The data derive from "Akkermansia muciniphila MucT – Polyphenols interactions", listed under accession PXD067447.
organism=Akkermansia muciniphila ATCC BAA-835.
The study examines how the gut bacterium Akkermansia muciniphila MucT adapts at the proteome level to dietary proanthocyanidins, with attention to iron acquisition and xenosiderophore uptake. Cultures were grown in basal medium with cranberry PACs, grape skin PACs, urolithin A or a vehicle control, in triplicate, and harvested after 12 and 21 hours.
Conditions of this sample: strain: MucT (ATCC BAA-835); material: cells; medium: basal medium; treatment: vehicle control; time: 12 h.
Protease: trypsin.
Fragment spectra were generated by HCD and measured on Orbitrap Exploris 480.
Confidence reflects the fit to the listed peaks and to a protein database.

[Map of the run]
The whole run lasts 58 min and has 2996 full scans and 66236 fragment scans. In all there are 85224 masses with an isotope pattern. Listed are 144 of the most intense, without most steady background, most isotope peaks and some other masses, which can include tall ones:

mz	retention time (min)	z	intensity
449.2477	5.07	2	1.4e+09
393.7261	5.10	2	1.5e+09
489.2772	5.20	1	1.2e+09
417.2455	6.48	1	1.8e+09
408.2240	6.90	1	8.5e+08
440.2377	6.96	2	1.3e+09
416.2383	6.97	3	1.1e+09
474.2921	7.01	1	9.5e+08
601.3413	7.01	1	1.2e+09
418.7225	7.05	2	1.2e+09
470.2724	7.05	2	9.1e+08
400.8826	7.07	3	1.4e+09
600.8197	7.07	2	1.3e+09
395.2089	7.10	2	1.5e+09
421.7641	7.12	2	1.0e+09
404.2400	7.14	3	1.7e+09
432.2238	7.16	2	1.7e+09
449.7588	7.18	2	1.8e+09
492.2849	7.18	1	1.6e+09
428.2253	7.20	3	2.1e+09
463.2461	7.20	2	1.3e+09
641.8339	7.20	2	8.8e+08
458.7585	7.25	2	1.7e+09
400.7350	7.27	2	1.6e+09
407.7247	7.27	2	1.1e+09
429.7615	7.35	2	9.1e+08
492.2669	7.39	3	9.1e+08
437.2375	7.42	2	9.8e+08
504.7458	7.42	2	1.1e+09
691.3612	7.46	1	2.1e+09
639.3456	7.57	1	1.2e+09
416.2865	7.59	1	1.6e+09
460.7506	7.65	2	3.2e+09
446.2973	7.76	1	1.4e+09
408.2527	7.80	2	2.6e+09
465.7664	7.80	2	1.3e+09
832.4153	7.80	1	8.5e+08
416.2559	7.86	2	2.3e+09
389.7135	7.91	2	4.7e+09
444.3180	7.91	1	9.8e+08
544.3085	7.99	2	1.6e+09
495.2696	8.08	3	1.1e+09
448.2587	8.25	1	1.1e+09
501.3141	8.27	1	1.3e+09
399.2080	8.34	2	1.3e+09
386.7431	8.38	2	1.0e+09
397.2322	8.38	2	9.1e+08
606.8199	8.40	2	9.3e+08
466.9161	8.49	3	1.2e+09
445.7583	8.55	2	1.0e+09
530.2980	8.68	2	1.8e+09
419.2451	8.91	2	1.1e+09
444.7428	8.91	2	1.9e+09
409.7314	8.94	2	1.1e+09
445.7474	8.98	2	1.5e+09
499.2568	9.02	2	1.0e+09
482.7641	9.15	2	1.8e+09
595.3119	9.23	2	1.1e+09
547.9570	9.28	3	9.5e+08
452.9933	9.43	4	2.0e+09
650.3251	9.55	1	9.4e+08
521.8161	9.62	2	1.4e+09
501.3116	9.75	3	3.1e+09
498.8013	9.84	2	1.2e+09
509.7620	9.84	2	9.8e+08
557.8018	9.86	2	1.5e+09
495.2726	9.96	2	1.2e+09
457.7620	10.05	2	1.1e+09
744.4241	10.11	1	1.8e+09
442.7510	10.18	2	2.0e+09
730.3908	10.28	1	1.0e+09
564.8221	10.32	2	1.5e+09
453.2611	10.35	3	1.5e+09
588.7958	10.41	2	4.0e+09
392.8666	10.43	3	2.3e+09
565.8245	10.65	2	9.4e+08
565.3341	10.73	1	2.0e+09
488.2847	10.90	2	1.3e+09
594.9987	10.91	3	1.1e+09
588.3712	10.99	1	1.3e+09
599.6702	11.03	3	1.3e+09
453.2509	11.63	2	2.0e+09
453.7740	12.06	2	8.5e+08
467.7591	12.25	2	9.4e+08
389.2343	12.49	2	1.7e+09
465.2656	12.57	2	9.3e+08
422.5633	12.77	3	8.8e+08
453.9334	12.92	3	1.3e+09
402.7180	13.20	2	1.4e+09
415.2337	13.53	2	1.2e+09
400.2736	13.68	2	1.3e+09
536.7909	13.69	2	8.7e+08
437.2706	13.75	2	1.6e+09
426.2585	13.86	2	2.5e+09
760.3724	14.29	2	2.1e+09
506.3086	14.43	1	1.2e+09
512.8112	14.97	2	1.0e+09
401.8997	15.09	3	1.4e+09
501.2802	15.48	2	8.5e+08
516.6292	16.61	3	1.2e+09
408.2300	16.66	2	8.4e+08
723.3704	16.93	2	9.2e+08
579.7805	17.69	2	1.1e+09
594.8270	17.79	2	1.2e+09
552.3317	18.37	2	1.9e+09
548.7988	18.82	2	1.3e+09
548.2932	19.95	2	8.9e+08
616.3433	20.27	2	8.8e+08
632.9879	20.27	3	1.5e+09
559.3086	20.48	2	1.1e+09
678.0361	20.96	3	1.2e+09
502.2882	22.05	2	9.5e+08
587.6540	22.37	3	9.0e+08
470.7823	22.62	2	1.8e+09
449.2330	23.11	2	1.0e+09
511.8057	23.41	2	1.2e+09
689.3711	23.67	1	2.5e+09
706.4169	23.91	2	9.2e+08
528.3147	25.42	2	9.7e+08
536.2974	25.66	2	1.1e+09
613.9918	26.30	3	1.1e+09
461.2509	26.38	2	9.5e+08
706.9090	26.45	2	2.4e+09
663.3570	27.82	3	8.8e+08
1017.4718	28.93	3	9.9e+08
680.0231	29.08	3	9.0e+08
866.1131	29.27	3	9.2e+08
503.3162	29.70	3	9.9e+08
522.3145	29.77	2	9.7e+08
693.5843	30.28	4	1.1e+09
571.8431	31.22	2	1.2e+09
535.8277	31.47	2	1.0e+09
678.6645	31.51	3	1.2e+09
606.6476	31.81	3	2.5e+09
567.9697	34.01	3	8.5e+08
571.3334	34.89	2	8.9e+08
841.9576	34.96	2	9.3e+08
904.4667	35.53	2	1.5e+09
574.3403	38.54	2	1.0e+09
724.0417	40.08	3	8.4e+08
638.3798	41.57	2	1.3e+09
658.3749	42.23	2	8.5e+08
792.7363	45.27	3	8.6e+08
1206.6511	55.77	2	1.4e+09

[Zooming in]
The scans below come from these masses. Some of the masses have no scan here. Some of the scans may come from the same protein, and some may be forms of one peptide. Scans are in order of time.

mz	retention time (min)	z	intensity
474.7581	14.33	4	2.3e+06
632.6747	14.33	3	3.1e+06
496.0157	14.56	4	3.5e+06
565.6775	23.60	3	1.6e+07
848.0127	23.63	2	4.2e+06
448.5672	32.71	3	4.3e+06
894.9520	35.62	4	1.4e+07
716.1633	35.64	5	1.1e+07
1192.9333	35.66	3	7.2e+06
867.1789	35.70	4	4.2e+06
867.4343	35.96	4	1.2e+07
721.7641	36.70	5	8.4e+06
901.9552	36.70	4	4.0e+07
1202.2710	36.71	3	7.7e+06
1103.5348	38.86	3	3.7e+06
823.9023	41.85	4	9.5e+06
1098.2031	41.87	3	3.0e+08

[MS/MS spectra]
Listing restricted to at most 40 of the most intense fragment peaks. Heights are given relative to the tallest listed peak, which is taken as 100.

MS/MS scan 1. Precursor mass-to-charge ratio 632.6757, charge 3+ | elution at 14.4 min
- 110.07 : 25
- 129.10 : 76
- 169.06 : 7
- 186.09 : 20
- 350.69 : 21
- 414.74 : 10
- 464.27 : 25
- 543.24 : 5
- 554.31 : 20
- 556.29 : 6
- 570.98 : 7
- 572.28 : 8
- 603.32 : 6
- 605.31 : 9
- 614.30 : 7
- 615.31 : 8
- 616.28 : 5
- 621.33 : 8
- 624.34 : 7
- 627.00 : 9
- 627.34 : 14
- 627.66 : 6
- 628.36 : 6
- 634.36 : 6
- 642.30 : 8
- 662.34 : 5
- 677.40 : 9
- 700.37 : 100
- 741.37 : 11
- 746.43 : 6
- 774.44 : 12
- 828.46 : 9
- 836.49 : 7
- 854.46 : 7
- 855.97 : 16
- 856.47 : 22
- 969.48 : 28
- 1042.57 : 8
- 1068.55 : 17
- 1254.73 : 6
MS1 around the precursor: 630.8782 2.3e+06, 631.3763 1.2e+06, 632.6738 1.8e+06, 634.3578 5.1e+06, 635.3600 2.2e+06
Annotated peaks: y5+ (603.32); y6+ +P (700.37); y6++ (350.69); y7+ +K (828.46); y7++ (414.74); y8++ +V (464.27); y9+ +D (1042.57); y12++ +VVI (677.40); y14++ +GH (774.44); y15++ +Y (855.97); y15+++ (570.98); b2+ +GQ (186.09); b5+ +YGH (543.24); b6+ +V (642.30); b7+ +V (741.37); b8+ +I (854.46); b9+ +D (969.48); b10+ +V (1068.55); y1-H2O+ (129.10); b2-NH3+ (169.06); a6+ (614.30); p-NH3+++ (627.00); immonium H (110.07); p-NH3+++ M+1 (627.34); y15++ M+1 (856.47)
First choice: GQYGHVVIDVKPNERGK
Estimated probability: 99%
Alternative assignments: nothing close

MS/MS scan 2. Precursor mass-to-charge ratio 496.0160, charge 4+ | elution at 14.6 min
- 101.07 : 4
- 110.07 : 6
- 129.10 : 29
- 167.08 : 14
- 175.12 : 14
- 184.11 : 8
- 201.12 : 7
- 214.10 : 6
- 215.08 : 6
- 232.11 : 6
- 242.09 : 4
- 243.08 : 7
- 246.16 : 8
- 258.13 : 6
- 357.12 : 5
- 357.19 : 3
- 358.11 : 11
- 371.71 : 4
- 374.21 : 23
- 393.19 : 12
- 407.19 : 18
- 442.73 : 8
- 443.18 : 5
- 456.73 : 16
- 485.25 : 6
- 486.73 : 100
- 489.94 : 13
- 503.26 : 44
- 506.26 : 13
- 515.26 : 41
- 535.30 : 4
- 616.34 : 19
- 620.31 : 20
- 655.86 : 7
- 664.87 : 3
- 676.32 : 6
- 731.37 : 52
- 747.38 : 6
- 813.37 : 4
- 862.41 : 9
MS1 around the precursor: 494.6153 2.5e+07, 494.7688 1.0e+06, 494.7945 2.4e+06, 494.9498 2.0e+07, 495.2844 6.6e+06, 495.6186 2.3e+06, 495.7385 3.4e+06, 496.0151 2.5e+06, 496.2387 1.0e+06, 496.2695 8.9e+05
Annotated peaks: y1+ +R (175.12); y4+ +PNE (515.26); y4++ (258.13); y6++ +VK (371.71); y9++ +VID (535.30); b7+ (676.32); b8+ +H (813.37); b8++ (407.19); b9++ +V (456.73); b10++ +V (506.26); b12++ +ID (620.31); immonium Q (101.07); immonium H (110.07)
First choice: GGRGQYGHVVIDVKPNER
Estimated probability: 90%
Alternative assignments: nothing close

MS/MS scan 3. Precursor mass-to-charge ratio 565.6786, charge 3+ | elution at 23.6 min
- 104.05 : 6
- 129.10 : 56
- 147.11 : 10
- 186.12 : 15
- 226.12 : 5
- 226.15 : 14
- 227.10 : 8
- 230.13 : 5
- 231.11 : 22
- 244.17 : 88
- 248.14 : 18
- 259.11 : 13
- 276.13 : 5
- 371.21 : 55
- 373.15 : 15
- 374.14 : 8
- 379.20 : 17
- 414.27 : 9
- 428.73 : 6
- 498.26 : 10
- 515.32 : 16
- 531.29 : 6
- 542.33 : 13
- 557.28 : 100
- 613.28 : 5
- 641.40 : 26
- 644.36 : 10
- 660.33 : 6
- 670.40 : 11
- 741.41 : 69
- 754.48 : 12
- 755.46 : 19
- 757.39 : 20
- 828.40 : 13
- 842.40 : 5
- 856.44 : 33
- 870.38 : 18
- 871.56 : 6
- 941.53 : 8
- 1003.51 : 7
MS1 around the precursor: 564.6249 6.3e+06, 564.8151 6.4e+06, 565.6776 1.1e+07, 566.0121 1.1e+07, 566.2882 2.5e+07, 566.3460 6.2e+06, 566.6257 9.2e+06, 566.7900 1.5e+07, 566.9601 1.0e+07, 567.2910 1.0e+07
Annotated peaks: y1+ +K (147.11); y2+ +P (244.17); y6+ (542.33); y7+ +V (641.40); y8+ +I (754.48); y13++ (670.40); b2+ +GK (186.12); y1-H2O+ (129.10); y2-H2O+ (226.15); b3-NH3+ (226.12)
First choice: GKGLTIENKIVGGAIPK
Estimated probability: 90%
Alternative assignments: nothing close
Apparently also in the isolation window: QFDPETGLPK, charge 2, m/z 566.29; its peaks: b2+ (276.13); y4+ (414.27); y5+ (515.32); y6+ (644.36); y7+ (741.41); y8+ (856.44); y9+ (1003.51)

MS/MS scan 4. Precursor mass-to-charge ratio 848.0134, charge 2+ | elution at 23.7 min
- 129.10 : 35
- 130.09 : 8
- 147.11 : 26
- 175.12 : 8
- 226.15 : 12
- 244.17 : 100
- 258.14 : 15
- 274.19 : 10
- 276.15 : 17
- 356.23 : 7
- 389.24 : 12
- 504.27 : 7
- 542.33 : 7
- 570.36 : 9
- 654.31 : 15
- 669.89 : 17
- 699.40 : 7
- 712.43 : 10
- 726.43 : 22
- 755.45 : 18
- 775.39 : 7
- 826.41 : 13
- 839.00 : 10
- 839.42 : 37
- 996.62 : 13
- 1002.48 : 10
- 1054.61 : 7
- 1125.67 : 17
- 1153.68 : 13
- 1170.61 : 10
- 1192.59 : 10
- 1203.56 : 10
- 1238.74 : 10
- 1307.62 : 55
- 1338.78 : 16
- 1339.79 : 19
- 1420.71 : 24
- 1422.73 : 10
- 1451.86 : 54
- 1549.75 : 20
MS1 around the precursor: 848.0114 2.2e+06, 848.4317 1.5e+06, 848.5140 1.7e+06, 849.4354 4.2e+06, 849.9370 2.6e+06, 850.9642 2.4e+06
The same neutral mass as scan 3, at another charge and at about the same time. Shared peaks include scan 3's y1+, y2+ and y6+.
Annotated peaks: y1+ +K (147.11); y2+ +P (244.17); y6+ (542.33); y10+ (996.62); y11+ +E (1125.67); y12+ +I (1238.74); y13+ +T (1339.79); y15++ +GL (755.45); b4+ (356.23); b6+ +TI (570.36); b7+ +E (699.40); b10+ +NKI (1054.61); b11+ +V (1153.68); b14+ +GGA (1338.78); b14++ (669.89); b15+ +I (1451.86); b15++ (726.43); y1-H2O+ (129.10); y1-NH3+ (130.09); y2-H2O+ (226.15); p-H2O++ (839.00)
First choice: GKGLTIENKIVGGAIPK
Estimated probability: 99%
Alternative assignments: nothing close
Apparently also in the isolation window: TSSLFRGVSQEDIEK, charge 2, m/z 848.43; its peaks: y2+ (276.15); y3+ (389.24); b11+ (1192.59); b12+ (1307.62); b13+ (1420.71); b14+ (1549.75)

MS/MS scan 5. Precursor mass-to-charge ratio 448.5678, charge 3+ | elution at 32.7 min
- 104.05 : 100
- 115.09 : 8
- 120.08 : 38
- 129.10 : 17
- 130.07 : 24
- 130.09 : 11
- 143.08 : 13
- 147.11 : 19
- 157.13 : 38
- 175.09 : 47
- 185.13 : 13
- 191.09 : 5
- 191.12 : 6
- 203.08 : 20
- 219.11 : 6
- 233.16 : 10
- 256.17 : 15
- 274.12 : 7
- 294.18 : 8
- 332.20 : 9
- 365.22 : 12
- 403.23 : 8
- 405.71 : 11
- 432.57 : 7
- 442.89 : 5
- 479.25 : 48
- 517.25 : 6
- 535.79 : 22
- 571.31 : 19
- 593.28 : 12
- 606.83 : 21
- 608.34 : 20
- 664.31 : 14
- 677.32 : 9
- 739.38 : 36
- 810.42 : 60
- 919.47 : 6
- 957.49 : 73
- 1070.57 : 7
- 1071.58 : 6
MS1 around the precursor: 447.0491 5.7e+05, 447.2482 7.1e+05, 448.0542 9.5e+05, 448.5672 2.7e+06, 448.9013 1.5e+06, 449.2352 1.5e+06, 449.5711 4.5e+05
Annotated peaks: y1+ +K (147.11); y2+ +F (294.18); y3+ +A (365.22); y5+ +KD (608.34); y6+ +M (739.38); y7+ +A (810.42); y7++ (405.71); y8+ +F (957.49); y8++ (479.25); y9+ +I (1070.57); y9++ (535.79); y10++ +A (571.31); y11++ +A (606.83); b2+ +MA (203.08); b3+ +A (274.12); y1-H2O+ (129.10); y1-NH3+ (130.09); b10-NH3++ (517.25); a2+ (175.09); p-NH3+++ (442.89); internal-AA-CO (115.09); internal-AA (143.08); internal-AI-CO (157.13); internal-AI (185.13); internal-FA-CO (191.12); internal-FA (219.11); internal-AAI (256.17); internal-AIF (332.20); internal-AAIF (403.23); immonium M (104.05); immonium F (120.08)
First choice: MAAIFAMKDAFK
Estimated probability: 99%
Alternative assignments: nothing close

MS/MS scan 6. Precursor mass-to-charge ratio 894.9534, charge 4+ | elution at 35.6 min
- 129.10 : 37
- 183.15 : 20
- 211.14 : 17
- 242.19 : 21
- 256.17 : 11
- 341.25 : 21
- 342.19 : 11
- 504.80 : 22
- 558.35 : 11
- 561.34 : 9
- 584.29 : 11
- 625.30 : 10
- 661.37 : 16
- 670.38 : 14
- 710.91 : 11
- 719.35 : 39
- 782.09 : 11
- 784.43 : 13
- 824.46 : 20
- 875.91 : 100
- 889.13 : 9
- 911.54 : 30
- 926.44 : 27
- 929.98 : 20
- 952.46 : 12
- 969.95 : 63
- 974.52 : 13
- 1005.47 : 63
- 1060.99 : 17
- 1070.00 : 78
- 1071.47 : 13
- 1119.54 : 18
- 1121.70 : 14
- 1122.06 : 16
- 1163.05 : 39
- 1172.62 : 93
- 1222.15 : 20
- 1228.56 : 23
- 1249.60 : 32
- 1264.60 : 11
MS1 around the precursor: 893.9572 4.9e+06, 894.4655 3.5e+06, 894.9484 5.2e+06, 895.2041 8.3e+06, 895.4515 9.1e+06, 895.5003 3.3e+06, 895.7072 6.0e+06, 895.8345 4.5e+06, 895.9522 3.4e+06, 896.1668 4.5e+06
Annotated peaks: y4+ (558.35); y8+ (974.52); y12++ (719.35); y15++ +PTD (875.91); y16++ +T (926.44); y17++ +S (969.95); y18++ +A (1005.47); y19++ +E (1070.00); y20++ +V (1119.54); y21++ +S (1163.05); y22++ +M (1228.56); b8+ (911.54); b9++ +P (504.80); b10++ +I (561.34); b12++ +MS (670.38); b14++ +VE (784.43); y19-H2O++ (1060.99); b12-H2O++ (661.37); b13-H2O++ (710.91); internal-PI-CO (183.15); internal-PI (211.14)
First choice: KAKPIMLEPIMSVEASTPTDYQGDIMGDLNRR
Estimated probability: 90%
Alternative assignments: nothing close

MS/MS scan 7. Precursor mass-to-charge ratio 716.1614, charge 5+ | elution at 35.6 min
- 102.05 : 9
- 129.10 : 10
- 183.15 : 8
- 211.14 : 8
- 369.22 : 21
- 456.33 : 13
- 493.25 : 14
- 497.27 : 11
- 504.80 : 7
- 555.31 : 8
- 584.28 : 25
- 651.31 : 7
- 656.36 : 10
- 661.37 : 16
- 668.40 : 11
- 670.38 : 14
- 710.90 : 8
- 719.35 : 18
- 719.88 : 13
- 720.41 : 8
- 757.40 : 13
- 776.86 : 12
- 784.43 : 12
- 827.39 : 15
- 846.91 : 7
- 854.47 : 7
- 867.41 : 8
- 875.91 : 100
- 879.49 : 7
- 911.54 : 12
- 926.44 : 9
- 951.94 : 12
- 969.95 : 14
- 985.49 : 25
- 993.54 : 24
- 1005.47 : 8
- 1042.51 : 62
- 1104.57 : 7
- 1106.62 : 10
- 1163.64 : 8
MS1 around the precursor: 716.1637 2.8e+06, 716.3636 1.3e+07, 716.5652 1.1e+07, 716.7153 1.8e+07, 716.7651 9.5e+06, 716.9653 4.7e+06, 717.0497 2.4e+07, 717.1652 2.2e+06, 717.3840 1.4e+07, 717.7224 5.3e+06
The same neutral mass as scan 6, at another charge and at about the same time. The peaks in common include scan 6's b9++, b12++, b14++, y12++, y15++, y16++, y17++ and y18++.
Annotated peaks: y12++ (719.35); y13++ +D (776.86); y14++ +T (827.39); y15++ +P (875.91); y15+++ (584.28); y16++ +T (926.44); y17++ +S (969.95); y18++ +A (1005.47); b8+ (911.54); b9++ +P (504.80); b12++ +IMS (670.38); b14++ +VE (784.43); y15-NH3++ (867.41); b12-H2O++ (661.37); b13-H2O++ (710.90); b16-H2O++ (854.47); internal-PI-CO (183.15); internal-PI (211.14); immonium E (102.05)
First choice: KAKPIMLEPIMSVEASTPTDYQGDIMGDLNRR
Estimated probability: 90%
Alternative assignments: nothing close
Apparently also in the isolation window: KITIPDPNNIGPMTTWPPR, charge 3, m/z 716.71; its peaks: y3+ (369.22); y4+ (555.31); b6+ (668.40); y6+ (757.40); b8+ (879.49); y8+ (985.49); b9+ (993.54); y9+ (1042.51); b10+ (1106.62); b11+ (1163.64)

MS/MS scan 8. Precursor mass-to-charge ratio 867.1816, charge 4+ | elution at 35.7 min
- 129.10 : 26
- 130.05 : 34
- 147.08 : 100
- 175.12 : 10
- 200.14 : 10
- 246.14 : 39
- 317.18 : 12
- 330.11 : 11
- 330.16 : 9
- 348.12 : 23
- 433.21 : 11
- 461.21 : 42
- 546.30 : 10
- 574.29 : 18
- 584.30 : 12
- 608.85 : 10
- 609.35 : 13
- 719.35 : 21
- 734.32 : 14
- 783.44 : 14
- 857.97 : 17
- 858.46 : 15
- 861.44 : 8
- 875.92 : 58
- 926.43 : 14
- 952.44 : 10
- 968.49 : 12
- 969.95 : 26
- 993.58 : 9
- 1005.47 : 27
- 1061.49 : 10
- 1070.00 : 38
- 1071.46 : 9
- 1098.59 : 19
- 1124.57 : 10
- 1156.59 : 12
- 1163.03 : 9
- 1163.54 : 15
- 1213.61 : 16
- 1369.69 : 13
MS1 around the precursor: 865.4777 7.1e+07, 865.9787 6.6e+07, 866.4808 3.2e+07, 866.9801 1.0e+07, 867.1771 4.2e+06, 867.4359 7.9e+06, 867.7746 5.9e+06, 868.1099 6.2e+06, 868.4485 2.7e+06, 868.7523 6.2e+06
Annotated peaks: y1+ +R (175.12); y7+ (861.44); y12++ (719.35); y15++ +PTD (875.92); y16++ +T (926.43); y17++ +S (969.95); y18++ +A (1005.47); y19++ +E (1070.00); y21++ +SV (1163.03); b2+ +AK (200.14); b7+ (783.44); b9+ +PI (993.58); y19-NH3++ (1061.49); y21++ M+1 (1163.54)
First choice: AKPIMLEPIM[+15.9949]SVEASTPTDYQGDIMGDLNRR isolated at M+1
Estimated probability: 90%
Alternative assignments: nothing close

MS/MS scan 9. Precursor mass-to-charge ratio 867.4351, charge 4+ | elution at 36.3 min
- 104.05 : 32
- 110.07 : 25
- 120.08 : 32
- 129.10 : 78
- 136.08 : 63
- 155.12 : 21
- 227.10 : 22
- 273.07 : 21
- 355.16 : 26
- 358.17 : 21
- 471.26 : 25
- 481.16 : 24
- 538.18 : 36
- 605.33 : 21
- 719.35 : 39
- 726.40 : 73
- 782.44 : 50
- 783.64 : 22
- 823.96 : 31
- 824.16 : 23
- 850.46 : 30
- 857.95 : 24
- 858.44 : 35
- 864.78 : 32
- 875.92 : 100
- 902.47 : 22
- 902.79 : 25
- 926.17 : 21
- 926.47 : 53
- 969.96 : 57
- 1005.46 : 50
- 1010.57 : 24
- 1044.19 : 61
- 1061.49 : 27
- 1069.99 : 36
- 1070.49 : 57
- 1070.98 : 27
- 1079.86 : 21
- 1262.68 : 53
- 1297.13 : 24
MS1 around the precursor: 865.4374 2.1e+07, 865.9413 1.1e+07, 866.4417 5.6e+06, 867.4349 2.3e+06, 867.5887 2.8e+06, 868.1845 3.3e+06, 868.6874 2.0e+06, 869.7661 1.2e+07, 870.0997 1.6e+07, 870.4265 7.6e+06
Annotated peaks: y12++ (719.35); y15++ +PTD (875.92); y17++ +ST (969.96); y18++ +A (1005.46); y19++ +E (1069.99); b16++ (857.95); y19-NH3++ (1061.49); b11-H2O++ (605.33); immonium M (104.05); immonium Y (136.08); b16++ M+1 (858.44); y19++ M+1 (1070.49)
First choice: AKPIM[+15.9949]LEPIMSVEASTPTDYQGDIMGDLNRR isolated at M+2
Estimated probability: 35%
Alternative assignments: AKPIMLEPIM[+15.9949]SVEASTPTDYQGDIMGDLNRR isolated at M+2, probability 25%

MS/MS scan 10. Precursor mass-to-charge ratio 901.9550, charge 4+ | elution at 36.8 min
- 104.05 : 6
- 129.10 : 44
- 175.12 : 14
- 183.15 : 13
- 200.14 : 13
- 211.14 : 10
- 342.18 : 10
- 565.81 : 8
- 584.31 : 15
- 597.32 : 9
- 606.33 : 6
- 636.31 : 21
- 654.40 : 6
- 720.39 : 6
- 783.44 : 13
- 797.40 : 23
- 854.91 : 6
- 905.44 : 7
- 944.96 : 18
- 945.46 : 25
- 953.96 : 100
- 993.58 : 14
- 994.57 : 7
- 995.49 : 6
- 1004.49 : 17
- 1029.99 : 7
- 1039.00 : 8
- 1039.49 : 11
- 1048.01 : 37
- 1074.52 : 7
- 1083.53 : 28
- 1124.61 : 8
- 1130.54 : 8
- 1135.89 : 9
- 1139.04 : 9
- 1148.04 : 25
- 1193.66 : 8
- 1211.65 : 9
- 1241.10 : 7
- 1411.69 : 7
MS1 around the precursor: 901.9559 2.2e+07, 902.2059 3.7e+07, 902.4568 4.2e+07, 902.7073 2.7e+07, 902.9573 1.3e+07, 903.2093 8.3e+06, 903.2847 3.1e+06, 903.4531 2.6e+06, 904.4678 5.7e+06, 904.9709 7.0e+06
Annotated peaks: y1+ +R (175.12); y9++ (565.81); y13++ (797.40); y14++ +D (854.91); y15++ +T (905.44); y16++ +P (953.96); y16+++ (636.31); y17++ +T (1004.49); y18++ +S (1048.01); y19++ +A (1083.53); y20++ +E (1148.04); y22++ +SV (1241.10); y25++ +PIM (1411.69); y30+++ (1135.89); b2+ +AK (200.14); b6+ (654.40); b7+ +E (783.44); b9+ +PI (993.58); b10+ +M (1124.61); b11+ +S (1211.65); b11++ (606.33); b13++ +VE (720.39); y16-H2O++ (944.96); y16-NH3++ (945.46); y17-H2O++ (995.49); y18-H2O++ (1039.00); y18-NH3++ (1039.49); y19-H2O++ (1074.52); y20-H2O++ (1139.04); b11-H2O+ (1193.66); b11-H2O++ (597.32); internal-PI-CO (183.15); internal-PI (211.14); internal-PIM (342.18); internal-PIMLE (584.31); immonium M (104.05)
First choice: AKPIMLEPIMSVEASTPTDYQGDIMGDLNRRR
Estimated probability: 99%
Alternative assignments: nothing close

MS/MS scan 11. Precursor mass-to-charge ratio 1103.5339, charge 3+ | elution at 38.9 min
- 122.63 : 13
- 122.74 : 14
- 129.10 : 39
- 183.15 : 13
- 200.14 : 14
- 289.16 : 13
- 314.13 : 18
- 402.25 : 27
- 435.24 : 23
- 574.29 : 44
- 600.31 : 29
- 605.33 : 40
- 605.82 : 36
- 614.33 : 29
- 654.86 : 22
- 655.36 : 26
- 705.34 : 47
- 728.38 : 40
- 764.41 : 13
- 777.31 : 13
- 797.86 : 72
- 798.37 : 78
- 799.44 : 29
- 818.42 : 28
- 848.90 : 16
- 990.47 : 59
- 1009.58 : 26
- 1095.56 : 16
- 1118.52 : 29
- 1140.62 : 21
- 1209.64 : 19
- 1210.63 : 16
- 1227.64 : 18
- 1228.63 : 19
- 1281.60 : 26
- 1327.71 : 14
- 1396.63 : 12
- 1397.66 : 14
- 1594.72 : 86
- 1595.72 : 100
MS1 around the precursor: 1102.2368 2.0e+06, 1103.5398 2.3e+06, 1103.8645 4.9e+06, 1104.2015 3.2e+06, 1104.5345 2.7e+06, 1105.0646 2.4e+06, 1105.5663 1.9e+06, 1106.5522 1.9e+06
Annotated peaks: y2+ +NR (289.16); y3+ +L (402.25); y5+ +GD (574.29); y6+ +M (705.34); y7+ +I (818.42); y9+ +GD (990.47); y10+ +Q (1118.52); y11+ +Y (1281.60); y12+ +D (1396.63); y14+ +PT (1594.72); y14++ (797.86); b2+ +AK (200.14); b7+ (799.44); b9+ +PI (1009.58); b10+ +M (1140.62); b11+ +S (1227.64); b11++ (614.33); b13++ +VE (728.38); b11-H2O+ (1209.64); b11-NH3+ (1210.63); b11-H2O++ (605.33); b11-NH3++ (605.82); b12-H2O++ (654.86); b12-NH3++ (655.36); internal-PTD (314.13); internal-PIM[+15.9949]LE (600.31); y14++ M+1 (798.37); y14+ M+1 (1595.72)
First choice: AKPIM[+15.9949]LEPIMSVEASTPTDYQGDIMGDLNR
Estimated probability: 99%
Alternative assignments: nothing close

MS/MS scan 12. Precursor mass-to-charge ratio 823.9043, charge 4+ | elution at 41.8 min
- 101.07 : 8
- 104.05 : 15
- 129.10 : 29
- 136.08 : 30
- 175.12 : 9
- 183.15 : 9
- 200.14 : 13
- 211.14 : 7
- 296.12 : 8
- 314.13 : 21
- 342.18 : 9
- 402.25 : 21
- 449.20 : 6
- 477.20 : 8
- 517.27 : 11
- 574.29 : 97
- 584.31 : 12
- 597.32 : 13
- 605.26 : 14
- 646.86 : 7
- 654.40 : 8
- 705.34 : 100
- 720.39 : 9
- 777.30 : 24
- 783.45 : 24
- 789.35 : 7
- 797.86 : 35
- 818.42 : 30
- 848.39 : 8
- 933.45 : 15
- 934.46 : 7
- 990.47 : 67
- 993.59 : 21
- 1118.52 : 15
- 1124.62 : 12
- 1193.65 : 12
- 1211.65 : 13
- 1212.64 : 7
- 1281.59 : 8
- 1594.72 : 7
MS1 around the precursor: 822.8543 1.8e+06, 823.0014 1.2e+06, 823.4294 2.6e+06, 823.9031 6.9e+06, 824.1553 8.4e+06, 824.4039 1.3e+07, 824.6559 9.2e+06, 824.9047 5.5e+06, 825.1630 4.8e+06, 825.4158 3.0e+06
Against scan 11, the neutral mass is about 15.99 Da lighter. The peaks in common include that scan's y5+, y6+, y7+, y9+, y10+, y11+, y14+ and y14++. Moved by the same mass, divided by the ion's charge: that scan's b7+ to 783.45, b9+ to 993.59, b10+ to 1124.62, b11+ to 1211.65, b13++ to 720.39.
Annotated peaks: y1+ +R (175.12); y3+ +LN (402.25); y4+ +D (517.27); y5+ +G (574.29); y6+ +M (705.34); y7+ +I (818.42); y8+ +D (933.45); y9+ +G (990.47); y10+ +Q (1118.52); y11+ +Y (1281.59); y14+ +PTD (1594.72); y14++ (797.86); y15++ +T (848.39); b2+ +AK (200.14); b6+ (654.40); b7+ +E (783.45); b9+ +PI (993.59); b10+ +M (1124.62); b11+ +S (1211.65); b13++ +VE (720.39); y14-NH3++ (789.35); b11-H2O+ (1193.65); b11-H2O++ (597.32); b12-H2O++ (646.86); internal-PI-CO (183.15); internal-PI (211.14); internal-PTD-H2O (296.12); internal-PTD (314.13); internal-PIM (342.18); internal-PTDY (477.20); internal-PIMLE (584.31); internal-PTDYQ (605.26); immonium Q (101.07); immonium M (104.05); immonium Y (136.08)
First choice: AKPIMLEPIMSVEASTPTDYQGDIMGDLNR
Estimated probability: 99%
Alternative assignments: nothing close

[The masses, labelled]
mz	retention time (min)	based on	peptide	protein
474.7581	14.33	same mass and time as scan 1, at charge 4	GQYGHVVIDVKPNERGK	fusA
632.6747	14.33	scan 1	GQYGHVVIDVKPNERGK	fusA
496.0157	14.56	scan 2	GGRGQYGHVVIDVKPNER	fusA
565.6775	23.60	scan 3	GKGLTIENKIVGGAIPK	fusA
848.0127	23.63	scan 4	GKGLTIENKIVGGAIPK	fusA
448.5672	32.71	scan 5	MAAIFAMKDAFK	fusA
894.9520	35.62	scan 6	KAKPIMLEPIMSVEASTPTDYQGDIMGDLNRR	fusA
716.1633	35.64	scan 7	KAKPIMLEPIMSVEASTPTDYQGDIMGDLNRR	fusA
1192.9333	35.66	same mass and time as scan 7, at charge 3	KAKPIMLEPIMSVEASTPTDYQGDIMGDLNRR	fusA
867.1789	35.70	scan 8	AKPIMLEPIM[+15.9949]SVEASTPTDYQGDIMGDLNRR isolated at M+1	fusA
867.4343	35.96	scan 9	AKPIM[+15.9949]LEPIMSVEASTPTDYQGDIMGDLNRR isolated at M+2 (only a guess)	fusA, if the peptide is right
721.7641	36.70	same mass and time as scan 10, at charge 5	AKPIMLEPIMSVEASTPTDYQGDIMGDLNRRR	fusA
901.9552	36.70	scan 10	AKPIMLEPIMSVEASTPTDYQGDIMGDLNRRR	fusA
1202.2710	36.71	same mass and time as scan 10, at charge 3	AKPIMLEPIMSVEASTPTDYQGDIMGDLNRRR	fusA
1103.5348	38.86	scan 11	AKPIM[+15.9949]LEPIMSVEASTPTDYQGDIMGDLNR	fusA
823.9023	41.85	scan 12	AKPIMLEPIMSVEASTPTDYQGDIMGDLNR	fusA
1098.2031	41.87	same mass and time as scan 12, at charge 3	AKPIMLEPIMSVEASTPTDYQGDIMGDLNR	fusA

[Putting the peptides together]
- Scans 1, 2, 3, 4, 5, 6, 7, 8, 10, 11 and 12: 8 peptides of Elongation factor G (fusA, B2UMU2). These scans cover residues 524-558 and 606-650 of its 715 residues. Scan 9 may belong here too.